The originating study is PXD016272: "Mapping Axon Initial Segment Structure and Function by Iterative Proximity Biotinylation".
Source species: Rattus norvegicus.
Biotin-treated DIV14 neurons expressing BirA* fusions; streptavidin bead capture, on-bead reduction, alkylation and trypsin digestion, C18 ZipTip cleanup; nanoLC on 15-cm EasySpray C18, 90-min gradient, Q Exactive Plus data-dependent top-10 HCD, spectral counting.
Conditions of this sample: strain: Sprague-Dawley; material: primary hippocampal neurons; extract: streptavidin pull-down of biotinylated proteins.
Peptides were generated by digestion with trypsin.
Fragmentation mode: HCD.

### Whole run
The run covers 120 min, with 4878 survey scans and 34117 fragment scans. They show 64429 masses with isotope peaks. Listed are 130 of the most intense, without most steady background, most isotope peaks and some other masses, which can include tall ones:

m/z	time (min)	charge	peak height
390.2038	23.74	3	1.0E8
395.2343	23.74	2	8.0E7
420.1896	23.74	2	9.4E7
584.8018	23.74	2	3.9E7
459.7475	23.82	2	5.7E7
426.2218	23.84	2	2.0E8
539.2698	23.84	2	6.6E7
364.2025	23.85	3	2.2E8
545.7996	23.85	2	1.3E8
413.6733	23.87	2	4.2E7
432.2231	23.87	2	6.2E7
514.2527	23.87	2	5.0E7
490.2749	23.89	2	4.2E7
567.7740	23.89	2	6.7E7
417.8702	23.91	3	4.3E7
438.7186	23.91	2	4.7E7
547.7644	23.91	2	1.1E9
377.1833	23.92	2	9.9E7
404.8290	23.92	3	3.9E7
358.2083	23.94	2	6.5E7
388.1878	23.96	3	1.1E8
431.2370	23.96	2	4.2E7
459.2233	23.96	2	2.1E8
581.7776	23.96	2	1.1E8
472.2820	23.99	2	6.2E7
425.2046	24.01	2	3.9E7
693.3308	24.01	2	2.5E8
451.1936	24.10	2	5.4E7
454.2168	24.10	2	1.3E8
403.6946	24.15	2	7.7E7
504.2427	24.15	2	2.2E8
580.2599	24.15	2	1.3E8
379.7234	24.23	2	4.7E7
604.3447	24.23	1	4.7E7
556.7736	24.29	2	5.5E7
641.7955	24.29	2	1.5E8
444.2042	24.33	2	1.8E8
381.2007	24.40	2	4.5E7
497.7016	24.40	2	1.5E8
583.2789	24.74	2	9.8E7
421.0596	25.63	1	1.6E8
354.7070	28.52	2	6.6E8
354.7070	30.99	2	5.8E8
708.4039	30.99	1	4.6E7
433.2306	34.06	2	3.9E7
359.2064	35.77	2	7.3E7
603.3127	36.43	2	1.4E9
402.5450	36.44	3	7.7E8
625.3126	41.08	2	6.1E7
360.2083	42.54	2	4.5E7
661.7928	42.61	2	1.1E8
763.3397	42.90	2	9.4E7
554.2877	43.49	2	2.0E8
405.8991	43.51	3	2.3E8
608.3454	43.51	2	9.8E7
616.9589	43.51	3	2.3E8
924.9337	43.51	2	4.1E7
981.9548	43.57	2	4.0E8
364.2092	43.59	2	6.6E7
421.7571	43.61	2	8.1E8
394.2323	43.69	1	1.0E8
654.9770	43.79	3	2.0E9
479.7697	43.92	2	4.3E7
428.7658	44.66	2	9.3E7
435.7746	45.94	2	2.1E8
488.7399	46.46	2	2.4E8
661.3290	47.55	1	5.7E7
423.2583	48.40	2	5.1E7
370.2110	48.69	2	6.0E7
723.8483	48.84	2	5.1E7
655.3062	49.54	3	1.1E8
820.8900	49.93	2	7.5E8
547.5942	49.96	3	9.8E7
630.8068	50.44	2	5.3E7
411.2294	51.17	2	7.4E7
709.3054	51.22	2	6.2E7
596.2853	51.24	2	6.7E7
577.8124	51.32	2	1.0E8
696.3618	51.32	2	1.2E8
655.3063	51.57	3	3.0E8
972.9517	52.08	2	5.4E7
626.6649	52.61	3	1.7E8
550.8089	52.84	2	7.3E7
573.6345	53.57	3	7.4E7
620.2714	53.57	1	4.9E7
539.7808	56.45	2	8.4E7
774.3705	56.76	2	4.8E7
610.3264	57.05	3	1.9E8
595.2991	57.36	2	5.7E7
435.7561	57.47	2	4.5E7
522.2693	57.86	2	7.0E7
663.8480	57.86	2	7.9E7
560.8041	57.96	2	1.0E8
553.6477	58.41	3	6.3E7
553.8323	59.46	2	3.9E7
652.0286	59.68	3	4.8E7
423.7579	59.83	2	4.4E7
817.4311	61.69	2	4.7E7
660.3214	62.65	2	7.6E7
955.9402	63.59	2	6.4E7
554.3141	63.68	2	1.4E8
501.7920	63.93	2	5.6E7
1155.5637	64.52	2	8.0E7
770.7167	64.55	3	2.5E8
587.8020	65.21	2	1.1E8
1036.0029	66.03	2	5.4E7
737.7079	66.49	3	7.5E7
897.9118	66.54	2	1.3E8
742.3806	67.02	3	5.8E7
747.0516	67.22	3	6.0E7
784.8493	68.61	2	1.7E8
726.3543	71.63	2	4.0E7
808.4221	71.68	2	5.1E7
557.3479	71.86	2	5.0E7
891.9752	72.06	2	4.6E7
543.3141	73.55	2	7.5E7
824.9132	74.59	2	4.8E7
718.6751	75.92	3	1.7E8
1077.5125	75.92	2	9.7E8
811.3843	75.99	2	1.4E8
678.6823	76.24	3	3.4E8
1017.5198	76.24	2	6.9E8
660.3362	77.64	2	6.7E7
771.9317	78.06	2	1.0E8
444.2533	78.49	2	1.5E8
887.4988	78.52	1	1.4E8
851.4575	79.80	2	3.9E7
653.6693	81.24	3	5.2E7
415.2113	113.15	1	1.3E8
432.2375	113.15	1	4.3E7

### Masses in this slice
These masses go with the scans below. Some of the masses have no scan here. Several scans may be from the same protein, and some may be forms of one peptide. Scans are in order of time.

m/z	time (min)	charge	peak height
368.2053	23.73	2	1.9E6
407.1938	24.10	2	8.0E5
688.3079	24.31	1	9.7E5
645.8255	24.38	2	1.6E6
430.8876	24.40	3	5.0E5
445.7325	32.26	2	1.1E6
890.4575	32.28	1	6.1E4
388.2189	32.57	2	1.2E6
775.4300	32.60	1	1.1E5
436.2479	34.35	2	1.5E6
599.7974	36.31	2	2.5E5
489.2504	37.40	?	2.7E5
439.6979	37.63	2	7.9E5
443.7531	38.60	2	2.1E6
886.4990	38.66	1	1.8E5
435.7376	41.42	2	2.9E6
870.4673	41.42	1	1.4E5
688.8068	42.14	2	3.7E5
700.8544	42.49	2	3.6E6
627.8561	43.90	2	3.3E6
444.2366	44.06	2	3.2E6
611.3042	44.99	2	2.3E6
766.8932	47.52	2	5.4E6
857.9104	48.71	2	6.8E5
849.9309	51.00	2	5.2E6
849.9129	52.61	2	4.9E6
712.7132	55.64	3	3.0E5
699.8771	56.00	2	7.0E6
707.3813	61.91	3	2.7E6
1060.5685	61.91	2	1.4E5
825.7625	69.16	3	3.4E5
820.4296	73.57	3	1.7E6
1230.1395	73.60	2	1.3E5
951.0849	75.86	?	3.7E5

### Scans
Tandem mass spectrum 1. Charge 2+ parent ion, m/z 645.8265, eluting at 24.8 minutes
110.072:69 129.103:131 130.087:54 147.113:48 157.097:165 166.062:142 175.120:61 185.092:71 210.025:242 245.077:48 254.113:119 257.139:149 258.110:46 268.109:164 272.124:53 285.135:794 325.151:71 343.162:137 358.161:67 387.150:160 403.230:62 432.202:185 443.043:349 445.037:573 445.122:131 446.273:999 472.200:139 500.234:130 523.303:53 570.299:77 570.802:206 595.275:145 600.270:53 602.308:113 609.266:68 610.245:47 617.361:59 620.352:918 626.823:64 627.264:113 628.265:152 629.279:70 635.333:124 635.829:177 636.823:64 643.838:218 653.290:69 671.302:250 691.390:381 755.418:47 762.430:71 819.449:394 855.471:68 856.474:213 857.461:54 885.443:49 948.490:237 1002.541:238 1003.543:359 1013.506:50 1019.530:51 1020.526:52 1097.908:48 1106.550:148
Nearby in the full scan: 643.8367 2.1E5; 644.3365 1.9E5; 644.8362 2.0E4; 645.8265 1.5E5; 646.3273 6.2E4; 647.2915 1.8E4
Likeliest peptide: SPSAEGAAPPPGPR
Probability: 0.99
From: G protein-regulated inducer of neurite outgrowth 1 (Gprin1, A0A8I6AJM0)
Fragment annotation:
ion	m/z
y1	175.12
y5	523.30
y6	620.35
y7	691.39
y8	762.43
y9	819.45
y10	948.49
y11	1019.53
y12	1106.55
y13++	602.31
b2	185.09
b3	272.12
b4	343.16
b5	472.20
b7	600.27
b8	671.30
b3-H2O	254.11
b4-H2O	325.15
b8-H2O	653.29
a2	157.10
prec-H2O++	636.82
int AEG	258.11
y11 iso1	1020.53

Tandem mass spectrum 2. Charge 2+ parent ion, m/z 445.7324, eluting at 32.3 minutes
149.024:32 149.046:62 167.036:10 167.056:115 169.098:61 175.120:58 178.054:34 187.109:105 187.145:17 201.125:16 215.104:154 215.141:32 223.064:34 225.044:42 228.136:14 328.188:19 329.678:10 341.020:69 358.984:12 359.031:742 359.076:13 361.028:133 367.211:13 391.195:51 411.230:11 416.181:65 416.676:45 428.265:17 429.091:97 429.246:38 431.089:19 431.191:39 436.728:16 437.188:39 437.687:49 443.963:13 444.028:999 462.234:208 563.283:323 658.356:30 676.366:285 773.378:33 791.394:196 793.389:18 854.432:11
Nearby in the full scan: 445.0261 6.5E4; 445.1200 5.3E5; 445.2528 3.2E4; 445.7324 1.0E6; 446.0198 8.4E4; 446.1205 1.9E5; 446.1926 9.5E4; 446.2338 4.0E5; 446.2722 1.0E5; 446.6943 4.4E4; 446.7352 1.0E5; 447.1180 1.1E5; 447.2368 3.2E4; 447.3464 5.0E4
Likeliest peptide: VDLTASER
Probability: 0.99
From: G protein-regulated inducer of neurite outgrowth 1 (Gprin1, A0A8I6AJM0)
Fragment annotation:
ion	m/z
y1	175.12
y3	391.20
y4	462.23
y5	563.28
y6	676.37
y7	791.39
b2	215.10
b3	328.19
y6-H2O	658.36
y6-H2O++	329.68
y7-H2O	773.38
b4-H2O	411.23
a2	187.11
prec-H2O++	436.73

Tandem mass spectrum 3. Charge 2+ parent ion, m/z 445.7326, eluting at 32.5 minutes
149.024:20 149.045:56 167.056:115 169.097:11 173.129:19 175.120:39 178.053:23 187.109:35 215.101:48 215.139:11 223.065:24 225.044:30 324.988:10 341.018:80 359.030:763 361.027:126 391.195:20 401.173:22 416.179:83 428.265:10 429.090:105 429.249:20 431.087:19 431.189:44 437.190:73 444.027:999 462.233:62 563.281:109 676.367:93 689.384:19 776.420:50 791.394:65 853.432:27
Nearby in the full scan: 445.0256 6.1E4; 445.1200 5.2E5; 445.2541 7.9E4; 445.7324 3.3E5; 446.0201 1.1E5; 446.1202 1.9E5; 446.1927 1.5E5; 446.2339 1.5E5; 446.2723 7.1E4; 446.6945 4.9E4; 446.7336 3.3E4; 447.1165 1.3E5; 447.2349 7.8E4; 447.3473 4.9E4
The same precursor as scan 2 and at about the same time. The peaks in common include that scan's b2, y1, y3, y4, y5, y6 and y7.
Likeliest peptide: VDLTASER
Probability: 0.90
From: G protein-regulated inducer of neurite outgrowth 1 (Gprin1, A0A8I6AJM0)
Fragment annotation:
ion	m/z
y1	175.12
y3	391.20
y4	462.23
y5	563.28
y6	676.37
y7	791.39
b2	215.10
a2	187.11

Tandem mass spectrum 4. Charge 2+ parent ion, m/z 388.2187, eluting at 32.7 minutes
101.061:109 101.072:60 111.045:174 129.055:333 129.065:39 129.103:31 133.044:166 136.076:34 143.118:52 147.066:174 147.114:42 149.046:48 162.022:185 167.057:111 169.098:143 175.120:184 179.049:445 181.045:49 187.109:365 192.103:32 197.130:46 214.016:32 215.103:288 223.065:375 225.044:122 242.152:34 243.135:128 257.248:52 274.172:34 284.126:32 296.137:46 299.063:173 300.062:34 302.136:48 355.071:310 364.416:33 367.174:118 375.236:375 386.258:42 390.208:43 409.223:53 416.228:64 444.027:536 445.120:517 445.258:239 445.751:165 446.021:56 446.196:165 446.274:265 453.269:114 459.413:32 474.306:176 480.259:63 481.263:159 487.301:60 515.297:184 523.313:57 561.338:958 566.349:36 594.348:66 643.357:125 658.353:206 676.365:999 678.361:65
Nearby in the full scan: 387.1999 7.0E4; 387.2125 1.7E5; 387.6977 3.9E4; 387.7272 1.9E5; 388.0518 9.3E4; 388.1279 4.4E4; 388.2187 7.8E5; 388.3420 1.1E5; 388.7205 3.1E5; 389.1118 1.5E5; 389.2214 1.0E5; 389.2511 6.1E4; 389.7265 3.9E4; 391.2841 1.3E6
Likeliest peptide: VDSVSLR
Probability: 0.99
From: G protein-regulated inducer of neurite outgrowth 1 (Gprin1, A0A8I6AJM0)
Fragment annotation:
ion	m/z
y1	175.12
y3	375.24
y4	474.31
y5	561.34
y6	676.37
b2	215.10
b3	302.14
y6-H2O	658.35
b3-H2O	284.13
a2	187.11

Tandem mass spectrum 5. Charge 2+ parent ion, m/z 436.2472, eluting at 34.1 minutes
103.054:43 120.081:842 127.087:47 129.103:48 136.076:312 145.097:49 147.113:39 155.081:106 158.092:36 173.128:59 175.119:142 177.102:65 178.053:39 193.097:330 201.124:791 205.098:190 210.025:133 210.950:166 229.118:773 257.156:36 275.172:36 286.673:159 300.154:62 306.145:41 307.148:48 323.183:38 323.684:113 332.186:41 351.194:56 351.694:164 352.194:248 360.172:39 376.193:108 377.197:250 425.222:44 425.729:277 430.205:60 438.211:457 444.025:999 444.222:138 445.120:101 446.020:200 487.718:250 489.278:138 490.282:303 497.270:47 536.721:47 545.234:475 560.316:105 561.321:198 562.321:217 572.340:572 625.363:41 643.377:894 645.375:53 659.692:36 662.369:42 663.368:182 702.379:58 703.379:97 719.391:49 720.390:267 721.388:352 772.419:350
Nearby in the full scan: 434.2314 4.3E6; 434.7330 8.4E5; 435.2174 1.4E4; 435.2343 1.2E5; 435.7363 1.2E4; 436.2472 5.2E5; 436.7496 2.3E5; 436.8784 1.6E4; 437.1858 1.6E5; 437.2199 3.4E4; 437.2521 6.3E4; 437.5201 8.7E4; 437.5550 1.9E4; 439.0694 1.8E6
Likeliest peptide: VEAPSLQK
Probability: 0.99
From: G protein-regulated inducer of neurite outgrowth 1 (Gprin1, A0A8I6AJM0)
Fragment annotation:
ion	m/z
y1	147.11
y2	275.17
y5	572.34
y5++	286.67
y6	643.38
y7	772.42
b2	229.12
b3	300.15
y1-H2O	129.10
y6-H2O	625.36
a2	201.12

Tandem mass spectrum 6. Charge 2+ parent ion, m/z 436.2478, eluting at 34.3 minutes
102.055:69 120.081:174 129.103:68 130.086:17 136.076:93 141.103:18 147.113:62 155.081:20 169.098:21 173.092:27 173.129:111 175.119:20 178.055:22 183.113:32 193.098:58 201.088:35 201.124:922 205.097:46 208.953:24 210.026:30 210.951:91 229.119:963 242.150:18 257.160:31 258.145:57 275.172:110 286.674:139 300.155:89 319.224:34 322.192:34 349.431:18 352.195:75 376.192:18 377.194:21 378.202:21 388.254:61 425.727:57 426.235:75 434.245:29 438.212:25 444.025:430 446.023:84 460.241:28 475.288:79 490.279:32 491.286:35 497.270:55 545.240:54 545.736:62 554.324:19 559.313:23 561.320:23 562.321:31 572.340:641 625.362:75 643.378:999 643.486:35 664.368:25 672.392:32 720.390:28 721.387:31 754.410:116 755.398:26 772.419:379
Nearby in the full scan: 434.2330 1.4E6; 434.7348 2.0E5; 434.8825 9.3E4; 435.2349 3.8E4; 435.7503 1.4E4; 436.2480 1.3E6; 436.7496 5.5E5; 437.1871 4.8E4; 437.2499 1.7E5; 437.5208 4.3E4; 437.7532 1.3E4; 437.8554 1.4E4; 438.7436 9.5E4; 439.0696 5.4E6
Same precursor as scan 5 and at about the same time. The peaks in common include that scan's b2, b3, y1, y2, y5, y5++, y6 and y7.
Likeliest peptide: VEAPSLQK
Probability: 0.99
From: G protein-regulated inducer of neurite outgrowth 1 (Gprin1, A0A8I6AJM0)
Fragment annotation:
ion	m/z
y1	147.11
y2	275.17
y3	388.25
y4	475.29
y5	572.34
y5++	286.67
y6	643.38
y6++	322.19
y7	772.42
b2	229.12
b3	300.16
y1-H2O	129.10
y1-NH3	130.09
y2-H2O	257.16
y2-NH3	258.15
y5-H2O	554.32
y6-H2O	625.36
y7-H2O	754.41
y7-NH3	755.40
y7-NH3++	378.20
a2	201.12
int AP-CO	141.10
int AP	169.10
int EA-CO	173.09
int EA	201.09
int LQ	242.15
int PSLQ	426.24
imm E	102.06

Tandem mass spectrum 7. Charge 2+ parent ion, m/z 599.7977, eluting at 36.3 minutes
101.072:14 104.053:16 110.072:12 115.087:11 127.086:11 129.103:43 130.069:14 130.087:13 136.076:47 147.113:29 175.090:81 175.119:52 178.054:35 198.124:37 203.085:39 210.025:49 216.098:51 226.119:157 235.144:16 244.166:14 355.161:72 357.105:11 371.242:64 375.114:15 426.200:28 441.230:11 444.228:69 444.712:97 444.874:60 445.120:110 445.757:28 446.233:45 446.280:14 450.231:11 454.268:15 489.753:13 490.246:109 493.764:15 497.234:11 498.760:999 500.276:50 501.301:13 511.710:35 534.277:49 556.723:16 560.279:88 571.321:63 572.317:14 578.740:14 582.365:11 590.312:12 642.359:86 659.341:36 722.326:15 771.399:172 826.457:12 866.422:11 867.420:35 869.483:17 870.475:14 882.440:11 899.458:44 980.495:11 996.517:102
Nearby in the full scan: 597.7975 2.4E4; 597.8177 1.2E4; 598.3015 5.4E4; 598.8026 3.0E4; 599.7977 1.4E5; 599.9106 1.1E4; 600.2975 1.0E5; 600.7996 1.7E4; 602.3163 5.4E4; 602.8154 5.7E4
Likeliest peptide: MAPQEAAEPVR
Probability: 0.99
From: G protein-regulated inducer of neurite outgrowth 1 (Gprin1, A0A8I6AJM0)
Fragment annotation:
ion	m/z
y1	175.12
y3	371.24
y4	500.28
y5	571.32
y6	642.36
y7	771.40
y8	899.46
y8++	450.23
y9	996.52
y9++	498.76
y10++	534.28
b2	203.09
y8-NH3	882.44
y8-H2O++	441.23
y9-H2O++	489.75
y9-NH3++	490.25
a2	175.09
int PQ-CO	198.12
int PQ	226.12
int PQE	355.16
int APQE	426.20
int PQEAA	497.23
imm Q	101.07
imm M	104.05

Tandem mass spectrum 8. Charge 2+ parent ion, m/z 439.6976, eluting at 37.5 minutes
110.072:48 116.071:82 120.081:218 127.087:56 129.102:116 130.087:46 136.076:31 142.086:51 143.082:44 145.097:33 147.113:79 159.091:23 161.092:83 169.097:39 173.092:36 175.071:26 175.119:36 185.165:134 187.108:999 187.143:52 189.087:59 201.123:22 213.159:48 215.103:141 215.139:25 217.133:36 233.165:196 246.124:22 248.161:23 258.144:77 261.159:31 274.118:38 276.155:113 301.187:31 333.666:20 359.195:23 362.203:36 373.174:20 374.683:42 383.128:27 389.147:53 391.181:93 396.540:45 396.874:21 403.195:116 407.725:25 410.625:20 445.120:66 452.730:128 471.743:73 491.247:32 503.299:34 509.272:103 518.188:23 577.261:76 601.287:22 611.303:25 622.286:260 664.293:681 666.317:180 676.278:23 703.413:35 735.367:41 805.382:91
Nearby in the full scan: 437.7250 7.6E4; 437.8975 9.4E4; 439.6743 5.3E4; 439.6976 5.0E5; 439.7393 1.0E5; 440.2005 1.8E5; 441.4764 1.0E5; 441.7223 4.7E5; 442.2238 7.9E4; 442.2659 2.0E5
Likeliest peptide: DVSWDEK
Probability: 0.99
From: G protein-regulated inducer of neurite outgrowth 1 (Gprin1, A0A8I6AJM0)
Fragment annotation:
ion	m/z
y1	147.11
y2	276.16
y3	391.18
y4	577.26
y5	664.29
b2	215.10
y1-H2O	129.10
y1-NH3	130.09
y2-H2O	258.14
y3-H2O	373.17
a2	187.11
int SW-CO	246.12
int SW	274.12
int SWD	389.15
int SWDE	518.19
imm W	159.09

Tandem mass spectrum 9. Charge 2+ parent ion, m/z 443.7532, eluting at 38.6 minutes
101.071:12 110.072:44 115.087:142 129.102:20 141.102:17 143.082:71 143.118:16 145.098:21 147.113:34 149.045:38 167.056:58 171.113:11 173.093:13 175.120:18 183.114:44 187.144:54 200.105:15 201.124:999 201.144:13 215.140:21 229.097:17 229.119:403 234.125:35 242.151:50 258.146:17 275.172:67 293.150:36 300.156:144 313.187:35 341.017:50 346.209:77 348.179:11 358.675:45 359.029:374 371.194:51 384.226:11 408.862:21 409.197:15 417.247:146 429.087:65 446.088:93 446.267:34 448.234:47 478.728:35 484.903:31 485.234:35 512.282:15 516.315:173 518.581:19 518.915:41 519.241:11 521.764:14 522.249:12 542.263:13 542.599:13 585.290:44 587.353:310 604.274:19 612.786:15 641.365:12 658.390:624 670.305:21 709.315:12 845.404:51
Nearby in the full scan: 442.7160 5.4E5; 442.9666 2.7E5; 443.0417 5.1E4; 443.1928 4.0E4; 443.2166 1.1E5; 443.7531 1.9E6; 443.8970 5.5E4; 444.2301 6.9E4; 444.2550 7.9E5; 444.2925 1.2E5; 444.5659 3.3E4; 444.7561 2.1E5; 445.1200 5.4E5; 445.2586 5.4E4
Likeliest peptide: DLAAVAAQK
Probability: 0.99
From: G protein-regulated inducer of neurite outgrowth 1 (Gprin1, A0A8I6AJM0)
Fragment annotation:
ion	m/z
y1	147.11
y2	275.17
y3	346.21
y4	417.25
y5	516.32
y6	587.35
y7	658.39
b2	229.12
b3	300.16
b4	371.19
y1-H2O	129.10
y2-NH3	258.15
y7-NH3	641.37
a2	201.12
int AA-CO	115.09
int AA	143.08
int AV-CO	143.12
int AV	171.11
int AQ	200.11
int AAV	242.15
int AAVA	313.19
imm Q	101.07

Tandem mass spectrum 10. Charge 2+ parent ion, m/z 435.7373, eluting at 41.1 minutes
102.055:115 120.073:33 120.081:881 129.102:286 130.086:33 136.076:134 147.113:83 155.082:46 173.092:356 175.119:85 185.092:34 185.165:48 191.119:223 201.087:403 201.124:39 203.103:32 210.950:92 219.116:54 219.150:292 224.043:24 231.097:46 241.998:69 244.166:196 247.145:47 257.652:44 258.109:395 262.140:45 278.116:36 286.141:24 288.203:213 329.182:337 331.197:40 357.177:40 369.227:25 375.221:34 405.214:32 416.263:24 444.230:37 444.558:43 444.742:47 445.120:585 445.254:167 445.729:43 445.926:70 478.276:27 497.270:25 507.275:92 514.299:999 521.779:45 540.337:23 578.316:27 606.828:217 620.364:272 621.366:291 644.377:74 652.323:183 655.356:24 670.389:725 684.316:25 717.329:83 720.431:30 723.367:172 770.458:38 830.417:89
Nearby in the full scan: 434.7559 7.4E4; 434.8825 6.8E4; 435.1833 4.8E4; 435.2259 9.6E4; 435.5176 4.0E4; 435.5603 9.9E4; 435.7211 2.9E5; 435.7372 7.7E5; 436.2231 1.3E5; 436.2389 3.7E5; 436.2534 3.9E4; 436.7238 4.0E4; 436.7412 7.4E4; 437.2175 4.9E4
Likeliest peptide: AEGVPELR
Probability: 0.99
From: G protein-regulated inducer of neurite outgrowth 1 (Gprin1, A0A8I6AJM0)
Fragment annotation:
ion	m/z
y1	175.12
y2	288.20
y4	514.30
y4++	257.65
y6	670.39
b2	201.09
b3	258.11
b4	357.18
y4-NH3	497.27
a2	173.09
a4	329.18
int EGV	286.14
imm E	102.06

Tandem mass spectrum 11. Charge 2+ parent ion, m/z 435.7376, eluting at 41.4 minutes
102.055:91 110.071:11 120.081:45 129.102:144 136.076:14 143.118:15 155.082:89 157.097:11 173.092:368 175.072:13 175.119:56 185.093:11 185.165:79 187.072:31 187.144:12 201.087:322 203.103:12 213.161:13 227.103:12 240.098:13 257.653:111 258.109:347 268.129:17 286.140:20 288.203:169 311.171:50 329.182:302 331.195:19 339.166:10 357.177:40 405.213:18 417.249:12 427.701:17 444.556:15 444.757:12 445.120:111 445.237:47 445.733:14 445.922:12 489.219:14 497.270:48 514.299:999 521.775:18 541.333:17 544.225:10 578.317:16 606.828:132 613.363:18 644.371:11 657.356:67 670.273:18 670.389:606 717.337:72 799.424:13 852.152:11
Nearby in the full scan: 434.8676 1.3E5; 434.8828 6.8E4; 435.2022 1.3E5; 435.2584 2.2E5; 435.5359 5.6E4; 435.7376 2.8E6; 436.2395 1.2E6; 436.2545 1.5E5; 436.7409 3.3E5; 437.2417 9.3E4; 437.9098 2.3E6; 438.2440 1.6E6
The same precursor as scan 10 and at about the same time. Shared peaks include that scan's b2, b3, b4, y1, y2, y4, y4++ and y6.
Likeliest peptide: AEGVPELR
Probability: 0.99
From: G protein-regulated inducer of neurite outgrowth 1 (Gprin1, A0A8I6AJM0)
Fragment annotation:
ion	m/z
y1	175.12
y2	288.20
y3	417.25
y4	514.30
y4++	257.65
y5	613.36
y6	670.39
y7	799.42
b2	201.09
b3	258.11
b4	357.18
y4-NH3	497.27
b3-H2O	240.10
b4-H2O	339.17
a2	173.09
a4	329.18
int GV-CO	129.10
int GV	157.10
int EG	187.07
int PE	227.10
int EGV-H2O	268.13
int EGV	286.14
imm E	102.06

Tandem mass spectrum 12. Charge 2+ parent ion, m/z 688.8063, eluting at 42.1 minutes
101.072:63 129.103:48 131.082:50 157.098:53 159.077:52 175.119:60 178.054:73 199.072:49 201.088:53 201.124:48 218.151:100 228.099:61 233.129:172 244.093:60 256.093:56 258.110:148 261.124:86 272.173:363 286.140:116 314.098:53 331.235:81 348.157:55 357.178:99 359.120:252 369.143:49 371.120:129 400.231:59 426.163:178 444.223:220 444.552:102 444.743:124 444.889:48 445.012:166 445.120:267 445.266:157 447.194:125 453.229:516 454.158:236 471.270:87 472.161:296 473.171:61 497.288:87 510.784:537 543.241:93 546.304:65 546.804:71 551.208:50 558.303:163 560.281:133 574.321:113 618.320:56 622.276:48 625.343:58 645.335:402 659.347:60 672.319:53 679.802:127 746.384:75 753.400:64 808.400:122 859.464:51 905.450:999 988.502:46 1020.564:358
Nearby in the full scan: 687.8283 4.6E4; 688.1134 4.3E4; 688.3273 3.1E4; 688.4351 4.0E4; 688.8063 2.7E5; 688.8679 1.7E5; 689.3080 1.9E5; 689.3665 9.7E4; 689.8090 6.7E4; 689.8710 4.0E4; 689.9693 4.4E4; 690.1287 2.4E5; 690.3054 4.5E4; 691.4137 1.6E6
Likeliest peptide: (pyro)-QSDGTPYSSAQPR
Probability: 0.99
From: G protein-regulated inducer of neurite outgrowth 1 (Gprin1, A0A8I6AJM0)
Fragment annotation:
ion	m/z
y1	175.12
y2	272.17
y3	400.23
y4	471.27
y5	558.30
y6	645.34
y7	808.40
y8	905.45
y8++	453.23
b2	199.07
b3	314.10
b4	371.12
b5	472.16
y8-H2O++	444.22
y9-H2O	988.50
b5-H2O	454.16
b6-H2O	551.21
prec-H2O++	679.80
int GT-CO	131.08
int GT	159.08
int PY-CO	233.13
int PY	261.12
int PYS	348.16
imm Q	101.07

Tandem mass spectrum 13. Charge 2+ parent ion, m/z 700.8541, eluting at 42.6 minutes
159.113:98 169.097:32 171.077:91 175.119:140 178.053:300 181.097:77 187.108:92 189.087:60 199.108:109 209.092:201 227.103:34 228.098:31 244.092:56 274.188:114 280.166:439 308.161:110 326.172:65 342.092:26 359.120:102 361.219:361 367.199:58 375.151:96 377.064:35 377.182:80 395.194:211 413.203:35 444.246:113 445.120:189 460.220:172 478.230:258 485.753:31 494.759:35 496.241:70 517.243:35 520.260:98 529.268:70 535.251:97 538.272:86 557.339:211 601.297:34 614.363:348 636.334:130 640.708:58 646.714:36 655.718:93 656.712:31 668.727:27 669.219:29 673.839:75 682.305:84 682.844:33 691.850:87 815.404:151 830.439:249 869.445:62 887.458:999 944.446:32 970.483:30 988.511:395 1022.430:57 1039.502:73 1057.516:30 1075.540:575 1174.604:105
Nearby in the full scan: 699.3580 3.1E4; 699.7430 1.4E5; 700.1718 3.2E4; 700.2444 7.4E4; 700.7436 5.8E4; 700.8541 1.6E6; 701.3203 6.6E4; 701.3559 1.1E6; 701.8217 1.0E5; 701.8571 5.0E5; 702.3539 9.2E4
Likeliest peptide: EPVSTGESGPVSVR
Probability: 0.99
From: G protein-regulated inducer of neurite outgrowth 1 (Gprin1, A0A8I6AJM0)
Fragment annotation:
ion	m/z
y1	175.12
y2	274.19
y3	361.22
y5	557.34
y6	614.36
y8	830.44
y9	887.46
y10	988.51
y10++	494.76
y11	1075.54
y11++	538.27
y12	1174.60
y13++	636.33
b2	227.10
b3	326.17
b4	413.20
y9-H2O	869.45
y10-H2O++	485.75
y11-H2O++	529.27
b2-H2O	209.09
b3-H2O	308.16
b4-H2O	395.19
b5-H2O	496.24
b7-H2O	682.31
a2	199.11
prec-H2O++	691.85
int VS-CO	159.11
int VS-H2O	169.10
int ST-H2O	171.08
int VS	187.11
int ST	189.09
int STGE	375.15

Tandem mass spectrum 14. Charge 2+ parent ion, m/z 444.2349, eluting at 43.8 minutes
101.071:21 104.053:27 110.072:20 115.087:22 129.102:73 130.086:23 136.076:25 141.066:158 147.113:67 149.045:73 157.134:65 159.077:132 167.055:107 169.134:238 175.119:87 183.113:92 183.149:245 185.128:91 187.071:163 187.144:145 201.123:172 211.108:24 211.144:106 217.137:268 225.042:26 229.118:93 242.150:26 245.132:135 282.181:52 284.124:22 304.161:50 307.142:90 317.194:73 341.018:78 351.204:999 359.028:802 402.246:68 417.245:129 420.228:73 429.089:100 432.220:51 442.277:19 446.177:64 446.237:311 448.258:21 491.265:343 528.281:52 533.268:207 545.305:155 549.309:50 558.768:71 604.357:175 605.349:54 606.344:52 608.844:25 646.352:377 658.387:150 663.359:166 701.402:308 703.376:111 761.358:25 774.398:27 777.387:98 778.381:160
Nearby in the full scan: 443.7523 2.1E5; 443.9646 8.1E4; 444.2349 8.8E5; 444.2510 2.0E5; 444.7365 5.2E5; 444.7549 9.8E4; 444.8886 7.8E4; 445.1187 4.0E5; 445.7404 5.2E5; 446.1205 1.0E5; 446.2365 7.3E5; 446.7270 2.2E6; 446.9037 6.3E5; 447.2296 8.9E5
Likeliest peptide: ADPLALC(cam)K
Probability: 0.99
From: G protein-regulated inducer of neurite outgrowth 1 (Gprin1, A0A8I6AJM0)
Fragment annotation:
ion	m/z
y1	147.11
y2	307.14
y3	420.23
y4	491.27
y6	701.40
y6++	351.20
b2	187.07
b3	284.12
y1-H2O	129.10
y1-NH3	130.09
a2	159.08
int PLA	282.18

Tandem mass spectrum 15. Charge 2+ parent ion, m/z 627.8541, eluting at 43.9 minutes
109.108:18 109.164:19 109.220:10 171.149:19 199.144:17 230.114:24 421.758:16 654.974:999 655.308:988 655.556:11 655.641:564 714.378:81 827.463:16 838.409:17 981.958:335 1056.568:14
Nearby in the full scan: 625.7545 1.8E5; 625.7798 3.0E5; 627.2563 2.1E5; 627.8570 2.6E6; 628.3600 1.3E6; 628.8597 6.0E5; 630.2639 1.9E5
Likeliest peptide: VVTQLPGATSPGK
Probability: 0.90
From: G protein-regulated inducer of neurite outgrowth 1 (Gprin1, A0A8I6AJM0)
Fragment annotation:
ion	m/z
y8	714.38
y9	827.46
y11	1056.57
b2	199.14
a2	171.15

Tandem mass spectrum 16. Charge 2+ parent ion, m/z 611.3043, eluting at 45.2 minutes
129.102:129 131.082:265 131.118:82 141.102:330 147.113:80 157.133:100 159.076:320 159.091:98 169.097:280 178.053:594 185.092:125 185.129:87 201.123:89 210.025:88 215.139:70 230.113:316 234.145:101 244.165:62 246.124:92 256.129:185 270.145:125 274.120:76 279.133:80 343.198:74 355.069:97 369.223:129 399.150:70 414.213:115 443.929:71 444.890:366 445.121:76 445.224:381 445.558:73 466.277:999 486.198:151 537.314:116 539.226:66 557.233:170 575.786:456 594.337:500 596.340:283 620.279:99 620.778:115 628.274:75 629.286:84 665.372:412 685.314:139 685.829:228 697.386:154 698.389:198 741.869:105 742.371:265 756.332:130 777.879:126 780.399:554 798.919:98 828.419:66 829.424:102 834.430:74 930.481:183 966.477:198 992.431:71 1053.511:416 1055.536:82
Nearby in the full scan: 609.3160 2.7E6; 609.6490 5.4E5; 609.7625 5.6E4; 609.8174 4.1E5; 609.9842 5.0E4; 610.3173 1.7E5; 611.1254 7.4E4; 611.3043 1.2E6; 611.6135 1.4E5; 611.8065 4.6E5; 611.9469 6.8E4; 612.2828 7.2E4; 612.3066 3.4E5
Likeliest peptide: APSWDAGAPPPR
Probability: 0.99
From: G protein-regulated inducer of neurite outgrowth 1 (Gprin1, A0A8I6AJM0)
Fragment annotation:
ion	m/z
y3	369.22
y4	466.28
y5	537.31
y6	594.34
y7	665.37
y8	780.40
y9	966.48
y10	1053.51
y11++	575.79
b2	169.10
b3	256.13
b5	557.23
b6	628.27
b8	756.33
b5-H2O	539.23
a2	141.10
int PS	185.09
int SW-CO	246.12
int SW	274.12
int PSWD	486.20
imm W	159.09

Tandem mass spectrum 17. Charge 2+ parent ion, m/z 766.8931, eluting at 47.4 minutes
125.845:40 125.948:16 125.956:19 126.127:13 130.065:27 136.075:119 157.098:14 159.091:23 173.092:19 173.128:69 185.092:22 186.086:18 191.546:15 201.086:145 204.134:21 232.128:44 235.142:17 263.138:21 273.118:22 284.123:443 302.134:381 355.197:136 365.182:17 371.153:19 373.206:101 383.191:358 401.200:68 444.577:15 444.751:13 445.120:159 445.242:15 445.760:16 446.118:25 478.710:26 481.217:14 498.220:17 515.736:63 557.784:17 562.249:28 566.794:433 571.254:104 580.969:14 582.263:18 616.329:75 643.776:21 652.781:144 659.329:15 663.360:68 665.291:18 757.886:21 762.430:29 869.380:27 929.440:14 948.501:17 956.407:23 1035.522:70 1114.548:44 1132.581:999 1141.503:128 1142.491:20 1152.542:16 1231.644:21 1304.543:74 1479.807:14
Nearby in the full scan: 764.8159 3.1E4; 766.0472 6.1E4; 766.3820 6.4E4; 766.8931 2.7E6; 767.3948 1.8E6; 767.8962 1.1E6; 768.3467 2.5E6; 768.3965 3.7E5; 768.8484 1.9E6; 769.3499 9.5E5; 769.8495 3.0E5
Likeliest peptide: AETVPSGEVGSTTLGK
Probability: 0.99
From: G protein-regulated inducer of neurite outgrowth 1 (Gprin1, A0A8I6AJM0)
Fragment annotation:
ion	m/z
y2	204.13
y7	663.36
y8	762.43
y10	948.50
y11	1035.52
y12	1132.58
y12++	566.79
y13	1231.64
y13++	616.33
b2	201.09
b3	302.13
b4	401.20
y8-NH3++	373.21
y12-H2O++	557.78
b3-H2O	284.12
b4-H2O	383.19
a2	173.09
prec-H2O++	757.89
int VG	157.10
int PS	185.09
int PSGE	371.15

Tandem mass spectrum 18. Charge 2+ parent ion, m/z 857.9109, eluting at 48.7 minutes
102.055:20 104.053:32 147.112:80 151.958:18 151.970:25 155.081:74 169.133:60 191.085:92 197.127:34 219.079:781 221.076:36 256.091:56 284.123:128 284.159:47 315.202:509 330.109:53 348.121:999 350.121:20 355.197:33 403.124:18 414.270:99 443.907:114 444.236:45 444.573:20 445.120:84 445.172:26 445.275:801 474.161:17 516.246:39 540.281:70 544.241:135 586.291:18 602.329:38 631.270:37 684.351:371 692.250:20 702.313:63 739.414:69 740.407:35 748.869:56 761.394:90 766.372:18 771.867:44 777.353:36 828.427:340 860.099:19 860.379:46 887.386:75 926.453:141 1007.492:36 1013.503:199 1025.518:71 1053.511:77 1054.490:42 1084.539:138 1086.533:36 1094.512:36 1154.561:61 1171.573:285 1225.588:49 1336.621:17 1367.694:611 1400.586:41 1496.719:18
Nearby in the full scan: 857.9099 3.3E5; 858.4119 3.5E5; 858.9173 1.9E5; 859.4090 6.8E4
Likeliest peptide: M(ox)AEPVSAGQPEGMVPAK
Probability: 0.99
From: G protein-regulated inducer of neurite outgrowth 1 (Gprin1, A0A8I6AJM0)
Fragment annotation:
ion	m/z
y1	147.11
y3	315.20
y4	414.27
y6	602.33
y8	828.43
y10	1013.50
y11	1084.54
y12	1171.57
y12++	586.29
y14	1367.69
y14++	684.35
y15++	748.87
b2	219.08
b3	348.12
b4	445.17
b5	544.24
b6	631.27
b7	702.31
b9	887.39
b2-CH4SO	155.08
b3-CH4SO	284.12
b3-H2O	330.11
b14-CH4SO	1336.62
a2	191.09
a5	516.25
int PV-CO	169.13
int PV	197.13
int PVS	284.16
int PVSA	355.20
imm E	102.06
imm M	104.05
Likely co-fragmented peptide: DSMSAAEVGTGQYATTK (2+), giving b7 692.25, y9 926.45, y10 1025.52, y11 1154.56

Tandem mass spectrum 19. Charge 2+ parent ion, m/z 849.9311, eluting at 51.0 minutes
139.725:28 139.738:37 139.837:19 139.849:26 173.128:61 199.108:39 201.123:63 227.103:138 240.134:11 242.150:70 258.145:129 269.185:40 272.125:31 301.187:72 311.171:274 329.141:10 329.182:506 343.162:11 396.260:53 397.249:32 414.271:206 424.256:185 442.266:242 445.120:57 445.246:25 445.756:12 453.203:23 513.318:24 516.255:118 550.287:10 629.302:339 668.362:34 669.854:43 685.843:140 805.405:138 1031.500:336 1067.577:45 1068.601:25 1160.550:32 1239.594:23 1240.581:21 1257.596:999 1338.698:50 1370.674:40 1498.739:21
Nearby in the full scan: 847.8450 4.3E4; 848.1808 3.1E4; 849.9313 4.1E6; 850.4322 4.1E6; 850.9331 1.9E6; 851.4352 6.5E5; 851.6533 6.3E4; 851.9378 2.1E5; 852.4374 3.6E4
Likeliest peptide: SIGALPEPEPSASTSQK
Probability: 0.99
From: G protein-regulated inducer of neurite outgrowth 1 (Gprin1, A0A8I6AJM0)
Fragment annotation:
ion	m/z
y5	550.29
y8	805.41
y10	1031.50
y10++	516.26
y11	1160.55
y12	1257.60
y12++	629.30
y13	1370.67
y13++	685.84
y15	1498.74
b2	201.12
b3	258.15
b4	329.18
b5	442.27
b7	668.36
y12-H2O	1239.59
b3-H2O	240.13
b4-H2O	311.17
b5-H2O	424.26
a2	173.13
a4	301.19
a5	414.27
int PE-CO	199.11
int PE	227.10
int IGA	242.15
int PSAS	343.16

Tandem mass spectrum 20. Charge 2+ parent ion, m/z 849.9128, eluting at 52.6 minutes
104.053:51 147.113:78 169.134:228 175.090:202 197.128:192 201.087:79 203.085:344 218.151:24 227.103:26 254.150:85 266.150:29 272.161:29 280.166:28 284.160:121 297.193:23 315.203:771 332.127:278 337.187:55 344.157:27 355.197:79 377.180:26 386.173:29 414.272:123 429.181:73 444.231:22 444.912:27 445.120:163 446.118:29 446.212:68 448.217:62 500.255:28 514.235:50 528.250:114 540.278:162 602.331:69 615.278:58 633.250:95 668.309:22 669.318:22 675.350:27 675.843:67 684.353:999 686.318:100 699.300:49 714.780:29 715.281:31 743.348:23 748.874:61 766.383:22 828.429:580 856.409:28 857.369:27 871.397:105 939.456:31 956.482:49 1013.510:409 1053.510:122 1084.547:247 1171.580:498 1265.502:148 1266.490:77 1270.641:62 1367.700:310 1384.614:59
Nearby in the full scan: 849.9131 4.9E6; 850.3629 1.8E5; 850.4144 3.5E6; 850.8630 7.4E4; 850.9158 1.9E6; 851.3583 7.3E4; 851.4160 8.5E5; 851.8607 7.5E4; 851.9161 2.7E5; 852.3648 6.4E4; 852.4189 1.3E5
Against scan 18, this peptide measures about 16.00 Da lighter. The peaks in common include that scan's y6, y8, y10, y11, y12, y14, y14++ and y15++. Moved by the same mass: scan 18's b2 to 203.09, b3 to 332.13, b4 to 429.18, b5 to 528.25, b6 to 615.28.
Likeliest peptide: MAEPVSAGQPEGMVPAK
Probability: 0.99
From: G protein-regulated inducer of neurite outgrowth 1 (Gprin1, A0A8I6AJM0)
Fragment annotation:
ion	m/z
y1	147.11
y2	218.15
y3	315.20
y4	414.27
y6	602.33
y8	828.43
y9	956.48
y10	1013.51
y11	1084.55
y12	1171.58
y13	1270.64
y14	1367.70
y14++	684.35
y15++	748.87
b2	203.09
b3	332.13
b4	429.18
b5	528.25
b6	615.28
b7	686.32
b9	871.40
b14	1384.61
y3-H2O	297.19
y9-NH3	939.46
y14-H2O++	675.35
y14-NH3++	675.84
b7-H2O	668.31
a2	175.09
a5	500.26
int PV-CO	169.13
int PV	197.13
int AE	201.09
int EP	227.10
int PVS-H2O	266.15
int PVS	284.16
int SAGQ	344.16
int PVSA	355.20
int PEGMV	514.24
int PVSAGQ	540.28
imm M	104.05

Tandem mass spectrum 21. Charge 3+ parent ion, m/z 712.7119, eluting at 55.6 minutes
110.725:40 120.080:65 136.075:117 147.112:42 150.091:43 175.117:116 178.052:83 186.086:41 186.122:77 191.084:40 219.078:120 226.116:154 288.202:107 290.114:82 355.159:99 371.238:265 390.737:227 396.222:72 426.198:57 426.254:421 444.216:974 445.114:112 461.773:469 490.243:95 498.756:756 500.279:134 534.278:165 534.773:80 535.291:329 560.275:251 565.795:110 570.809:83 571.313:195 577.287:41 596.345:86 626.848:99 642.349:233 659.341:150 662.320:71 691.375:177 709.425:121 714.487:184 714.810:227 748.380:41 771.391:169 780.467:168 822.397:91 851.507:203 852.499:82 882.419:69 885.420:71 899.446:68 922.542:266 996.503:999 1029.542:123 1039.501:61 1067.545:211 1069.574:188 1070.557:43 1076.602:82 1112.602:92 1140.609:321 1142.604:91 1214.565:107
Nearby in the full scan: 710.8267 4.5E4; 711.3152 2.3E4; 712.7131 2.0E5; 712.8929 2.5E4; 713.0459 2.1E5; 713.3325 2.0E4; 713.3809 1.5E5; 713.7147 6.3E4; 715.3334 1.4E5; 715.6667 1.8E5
Compared with scan 7, the neutral mass is about 937.53 Da heavier. The peaks in common include that scan's y4, y5, y6, y7, y8, y9, y9++ and y10++. Moved by the same mass: scan 7's b2 to 1140.61 (b12 here).
Likeliest peptide: VRPGSVLAAAM(ox)APQEAAEPVR
Probability: 0.99
From: G protein-regulated inducer of neurite outgrowth 1 (Gprin1, A0A8I6AJM0)
Fragment annotation:
ion	m/z
y1	175.12
y3	371.24
y3++	186.12
y4	500.28
y5	571.31
y6	642.35
y7	771.39
y8	899.45
y9	996.50
y9++	498.76
y10	1067.55
y10++	534.28
y11	1214.57
b6	596.35
b7	709.43
b8	780.47
b8++	390.74
b9	851.51
b9++	426.25
b10	922.54
b10++	461.77
b11	1069.57
b11++	535.29
b12	1140.61
b12++	570.81
y8-NH3	882.42
y9-NH3++	490.24
b2-NH3++	120.08
prec-CH4SO+++	691.38
int AM(ox)-CO	191.08
int AM(ox)	219.08
int PQ	226.12
int AAM(ox)	290.11
int PQE	355.16
int APQE	426.20

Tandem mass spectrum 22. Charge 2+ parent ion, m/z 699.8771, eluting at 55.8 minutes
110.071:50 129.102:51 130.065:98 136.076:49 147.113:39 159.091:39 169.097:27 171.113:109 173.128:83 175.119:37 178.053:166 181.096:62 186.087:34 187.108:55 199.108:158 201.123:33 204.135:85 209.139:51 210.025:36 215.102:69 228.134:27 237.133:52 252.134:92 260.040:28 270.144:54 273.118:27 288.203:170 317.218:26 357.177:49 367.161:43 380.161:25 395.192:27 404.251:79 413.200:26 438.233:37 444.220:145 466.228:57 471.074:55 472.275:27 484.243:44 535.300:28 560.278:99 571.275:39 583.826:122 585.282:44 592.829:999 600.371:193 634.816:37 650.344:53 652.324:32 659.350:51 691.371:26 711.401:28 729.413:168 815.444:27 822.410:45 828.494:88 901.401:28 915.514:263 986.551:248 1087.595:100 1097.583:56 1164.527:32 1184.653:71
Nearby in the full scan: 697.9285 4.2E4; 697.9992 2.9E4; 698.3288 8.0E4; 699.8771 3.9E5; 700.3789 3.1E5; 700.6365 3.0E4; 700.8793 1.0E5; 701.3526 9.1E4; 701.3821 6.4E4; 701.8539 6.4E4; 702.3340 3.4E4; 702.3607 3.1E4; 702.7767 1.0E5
Likeliest peptide: VDPTASVEPVSLGK
Probability: 0.99
From: G protein-regulated inducer of neurite outgrowth 1 (Gprin1, A0A8I6AJM0)
Fragment annotation:
ion	m/z
y1	147.11
y2	204.14
y3	317.22
y4	404.25
y6	600.37
y7	729.41
y9	915.51
y10	986.55
y11	1087.60
y12	1184.65
y12++	592.83
y13++	650.34
b2	215.10
b4	413.20
b5	484.24
b6	571.28
y1-H2O	129.10
y7-H2O	711.40
y11-H2O++	535.30
y12-H2O++	583.83
b4-H2O	395.19
b5-H2O	466.23
b7-H2O	652.32
a2	187.11
prec-NH3++	691.37
int LG	171.11
int SL-CO	173.13
int PT-H2O	181.10
int PT	199.11
int SL	201.12
int PTA-H2O	252.13
int PTA	270.14
int PTAS	357.18

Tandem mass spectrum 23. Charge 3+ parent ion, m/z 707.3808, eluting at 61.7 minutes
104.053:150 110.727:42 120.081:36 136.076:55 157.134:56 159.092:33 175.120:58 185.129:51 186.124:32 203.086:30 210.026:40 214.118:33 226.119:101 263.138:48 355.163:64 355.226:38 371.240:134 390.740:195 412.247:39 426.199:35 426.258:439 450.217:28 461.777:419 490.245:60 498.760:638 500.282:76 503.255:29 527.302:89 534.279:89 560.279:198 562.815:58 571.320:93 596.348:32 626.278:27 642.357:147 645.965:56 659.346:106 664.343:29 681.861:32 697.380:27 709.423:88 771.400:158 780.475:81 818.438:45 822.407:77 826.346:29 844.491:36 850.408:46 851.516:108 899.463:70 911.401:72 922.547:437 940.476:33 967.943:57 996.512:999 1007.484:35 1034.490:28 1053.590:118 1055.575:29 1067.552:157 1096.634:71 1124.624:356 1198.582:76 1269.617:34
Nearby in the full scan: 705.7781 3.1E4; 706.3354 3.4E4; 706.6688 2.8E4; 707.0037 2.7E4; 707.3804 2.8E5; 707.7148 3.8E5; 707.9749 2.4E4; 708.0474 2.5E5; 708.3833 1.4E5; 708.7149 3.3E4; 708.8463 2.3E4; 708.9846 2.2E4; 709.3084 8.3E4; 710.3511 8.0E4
Relative to scan 21, the neutral mass is about 15.99 Da lighter. The peaks in common include scan 21's y5, y6, y7, y8, y9, y9++, y10 and y10++. Shifted by that mass, divided by the ion's charge: scan 21's b11 to 1053.59, b11++ to 527.30, b12 to 1124.62, b12++ to 562.82, y11 to 1198.58.
Likeliest peptide: VRPGSVLAAAMAPQEAAEPVR
Probability: 0.99
From: G protein-regulated inducer of neurite outgrowth 1 (Gprin1, A0A8I6AJM0)
Fragment annotation:
ion	m/z
y1	175.12
y3	371.24
y3++	186.12
y4	500.28
y5	571.32
y6	642.36
y7	771.40
y8	899.46
y9	996.51
y9++	498.76
y10	1067.55
y10++	534.28
y11	1198.58
y12	1269.62
b6	596.35
b7++	355.23
b8	780.48
b8++	390.74
b9	851.52
b9++	426.26
b10	922.55
b10++	461.78
b11	1053.59
b11++	527.30
b12	1124.62
b12++	562.82
y9-NH3++	490.25
b2-NH3++	120.08
a12	1096.63
int LA-CO	157.13
int LA	185.13
int AM	203.09
int AAA	214.12
int PQ	226.12
int PQE	355.16
int APQE	426.20
int PQEAAE	626.28
imm M	104.05

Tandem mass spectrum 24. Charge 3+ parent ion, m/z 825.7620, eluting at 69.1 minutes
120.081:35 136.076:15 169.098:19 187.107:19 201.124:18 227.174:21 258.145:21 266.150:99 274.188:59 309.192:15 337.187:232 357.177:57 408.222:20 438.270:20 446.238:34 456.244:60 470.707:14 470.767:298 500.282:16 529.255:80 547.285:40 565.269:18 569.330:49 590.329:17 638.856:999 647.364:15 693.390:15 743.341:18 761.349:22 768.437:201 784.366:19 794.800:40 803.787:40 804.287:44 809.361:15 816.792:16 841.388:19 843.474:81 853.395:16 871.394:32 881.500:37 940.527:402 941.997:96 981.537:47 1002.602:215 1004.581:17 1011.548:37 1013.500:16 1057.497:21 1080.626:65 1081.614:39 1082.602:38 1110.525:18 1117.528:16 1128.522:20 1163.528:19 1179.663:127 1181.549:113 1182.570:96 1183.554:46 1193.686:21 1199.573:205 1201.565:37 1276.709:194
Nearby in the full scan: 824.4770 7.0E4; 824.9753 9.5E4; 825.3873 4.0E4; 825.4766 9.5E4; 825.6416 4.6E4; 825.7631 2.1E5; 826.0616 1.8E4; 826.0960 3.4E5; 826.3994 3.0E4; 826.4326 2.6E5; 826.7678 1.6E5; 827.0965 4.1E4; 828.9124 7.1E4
Likeliest peptide: SVATGPM(ox)TPQAAAPPAAPPVFPEVR
Probability: 0.99
From: G protein-regulated inducer of neurite outgrowth 1 (Gprin1, A0A8I6AJM0)
Fragment annotation:
ion	m/z
y2	274.19
y4	500.28
y7	843.47
y8	940.53
y8++	470.77
y10	1082.60
y11	1179.66
y11++	590.33
y12	1276.71
y12++	638.86
b2	187.11
b3	258.15
b8	761.35
b11	1057.50
b13	1199.57
b2-H2O	169.10
b8-H2O	743.34
b12-H2O	1110.53
int APP	266.15
int AAPP	337.19
imm F	120.08
Likely co-fragmented peptide: DIQVIVNVPPTVQAR (2+), giving b3 357.18, b4 456.24, b5 569.33, y7 768.44

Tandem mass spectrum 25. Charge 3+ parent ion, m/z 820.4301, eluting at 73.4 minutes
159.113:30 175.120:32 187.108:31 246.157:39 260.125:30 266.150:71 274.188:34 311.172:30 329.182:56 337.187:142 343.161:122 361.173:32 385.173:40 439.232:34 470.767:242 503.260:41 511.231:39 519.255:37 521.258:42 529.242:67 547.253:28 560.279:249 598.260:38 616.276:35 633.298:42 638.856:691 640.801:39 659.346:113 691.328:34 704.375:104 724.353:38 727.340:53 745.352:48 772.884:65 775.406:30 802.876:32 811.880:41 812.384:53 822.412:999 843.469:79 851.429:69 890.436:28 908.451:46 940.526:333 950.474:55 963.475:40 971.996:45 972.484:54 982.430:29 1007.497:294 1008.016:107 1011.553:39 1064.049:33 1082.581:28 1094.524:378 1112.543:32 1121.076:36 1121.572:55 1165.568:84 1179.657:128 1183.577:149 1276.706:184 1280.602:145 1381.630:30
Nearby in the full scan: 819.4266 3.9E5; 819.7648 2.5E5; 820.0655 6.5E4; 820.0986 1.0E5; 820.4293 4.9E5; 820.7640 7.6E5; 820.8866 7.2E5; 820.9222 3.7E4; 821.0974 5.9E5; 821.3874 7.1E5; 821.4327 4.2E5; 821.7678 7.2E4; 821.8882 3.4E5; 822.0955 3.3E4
Relative to scan 24, the neutral mass is about 16.00 Da lighter. Shared peaks include scan 24's b2, y2, y7, y8, y8++, y11, y12 and y12++. Shifted by that mass: scan 24's b8 to 745.35, b13 to 1183.58.
Likeliest peptide: SVATGPMTPQAAAPPAAPPVFPEVR
Probability: 0.90
From: G protein-regulated inducer of neurite outgrowth 1 (Gprin1, A0A8I6AJM0)
Fragment annotation:
ion	m/z
y1	175.12
y2	274.19
y7	843.47
y8	940.53
y8++	470.77
y9	1011.55
y11	1179.66
y12	1276.71
y12++	638.86
b2	187.11
b8	745.35
b12	1112.54
b13	1183.58
b8-H2O	727.34
b12-H2O	1094.52
b13-H2O	1165.57
a2	159.11
int APP	266.15
int AAAP	311.17
int VATG	329.18
int AAPP	337.19
int PQAAA	439.23

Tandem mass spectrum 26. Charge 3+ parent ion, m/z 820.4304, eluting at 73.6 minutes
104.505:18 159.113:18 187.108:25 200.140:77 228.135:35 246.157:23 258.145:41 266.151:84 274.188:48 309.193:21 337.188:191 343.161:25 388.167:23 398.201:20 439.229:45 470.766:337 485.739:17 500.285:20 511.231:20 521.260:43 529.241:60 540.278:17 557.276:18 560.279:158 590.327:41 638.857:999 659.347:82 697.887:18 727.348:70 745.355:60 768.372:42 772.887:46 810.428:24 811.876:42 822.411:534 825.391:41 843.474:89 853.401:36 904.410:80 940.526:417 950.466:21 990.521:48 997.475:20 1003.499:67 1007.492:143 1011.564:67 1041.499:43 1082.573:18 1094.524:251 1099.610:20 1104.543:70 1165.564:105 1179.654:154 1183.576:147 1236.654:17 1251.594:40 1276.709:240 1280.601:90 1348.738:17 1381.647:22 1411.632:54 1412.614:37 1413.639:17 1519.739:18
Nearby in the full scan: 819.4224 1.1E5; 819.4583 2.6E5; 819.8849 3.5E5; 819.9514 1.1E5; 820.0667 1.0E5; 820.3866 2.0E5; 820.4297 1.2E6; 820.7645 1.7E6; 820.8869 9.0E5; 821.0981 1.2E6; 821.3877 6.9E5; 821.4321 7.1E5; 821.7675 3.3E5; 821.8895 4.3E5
Same precursor as scan 25 and at about the same time. The peaks in common include that scan's y2, y7, y8, y8++, y9, y11, y12 and y12++.
Likeliest peptide: SVATGPMTPQAAAPPAAPPVFPEVR
Probability: 0.90
From: G protein-regulated inducer of neurite outgrowth 1 (Gprin1, A0A8I6AJM0)
Fragment annotation:
ion	m/z
y2	274.19
y4	500.29
y7	843.47
y8	940.53
y8++	470.77
y9	1011.56
y11	1179.65
y11++	590.33
y12	1276.71
y12++	638.86
b2	187.11
b3	258.15
b8	745.36
b11	1041.50
b13	1183.58
b5-H2O	398.20
b8-H2O	727.35
b12-H2O	1094.52
b13-H2O	1165.56
a2	159.11
int APP	266.15
int AAPP	337.19
int PQAAA	439.23

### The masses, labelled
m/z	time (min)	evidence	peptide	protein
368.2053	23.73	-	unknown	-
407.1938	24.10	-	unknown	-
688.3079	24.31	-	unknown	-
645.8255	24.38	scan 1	SPSAEGAAPPPGPR	Gprin1
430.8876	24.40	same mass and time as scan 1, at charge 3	SPSAEGAAPPPGPR	Gprin1
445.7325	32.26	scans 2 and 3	VDLTASER	Gprin1
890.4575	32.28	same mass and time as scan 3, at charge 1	VDLTASER	Gprin1
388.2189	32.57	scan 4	VDSVSLR	Gprin1
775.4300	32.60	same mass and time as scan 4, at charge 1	VDSVSLR	Gprin1
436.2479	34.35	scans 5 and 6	VEAPSLQK	Gprin1
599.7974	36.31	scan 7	MAPQEAAEPVR	Gprin1
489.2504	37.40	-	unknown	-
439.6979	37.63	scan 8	DVSWDEK	Gprin1
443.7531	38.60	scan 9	DLAAVAAQK	Gprin1
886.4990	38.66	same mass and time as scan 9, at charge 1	DLAAVAAQK	Gprin1
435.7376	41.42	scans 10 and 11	AEGVPELR	Gprin1
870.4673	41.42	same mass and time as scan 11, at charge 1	AEGVPELR	Gprin1
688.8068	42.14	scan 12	(pyro)-QSDGTPYSSAQPR	Gprin1
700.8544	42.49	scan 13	EPVSTGESGPVSVR	Gprin1
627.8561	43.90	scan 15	VVTQLPGATSPGK	Gprin1
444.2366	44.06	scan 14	ADPLALC(cam)K	Gprin1
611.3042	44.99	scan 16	APSWDAGAPPPR	Gprin1
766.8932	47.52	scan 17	AETVPSGEVGSTTLGK	Gprin1
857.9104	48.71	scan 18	M(ox)AEPVSAGQPEGMVPAK	Gprin1
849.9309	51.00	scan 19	SIGALPEPEPSASTSQK	Gprin1
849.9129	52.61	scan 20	MAEPVSAGQPEGMVPAK	Gprin1
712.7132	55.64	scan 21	VRPGSVLAAAM(ox)APQEAAEPVR	Gprin1
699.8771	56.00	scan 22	VDPTASVEPVSLGK	Gprin1
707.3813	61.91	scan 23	VRPGSVLAAAMAPQEAAEPVR	Gprin1
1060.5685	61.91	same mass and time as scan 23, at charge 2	VRPGSVLAAAMAPQEAAEPVR	Gprin1
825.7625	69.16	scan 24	SVATGPM(ox)TPQAAAPPAAPPVFPEVR	Gprin1
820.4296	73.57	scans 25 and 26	SVATGPMTPQAAAPPAAPPVFPEVR	Gprin1
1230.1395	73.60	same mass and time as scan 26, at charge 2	SVATGPMTPQAAAPPAAPPVFPEVR	Gprin1
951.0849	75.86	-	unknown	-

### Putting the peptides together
- Scans 1, 2, 3, 4, 5, 6, 7, 8, 9, 10, 11, 12, 13, 14, 15, 16, 17, 18, 19, 20, 21, 22, 23, 24, 25 and 26: 19 peptides of G protein-regulated inducer of neurite outgrowth 1 (Gprin1, A0A8I6AJM0). These scans cover residues 298-328, 343-349, 462-469, 478-493, 510-525, 549-569, 584-597, 632-644, 649-688, 696-707 and 772-824 of its 914 residues.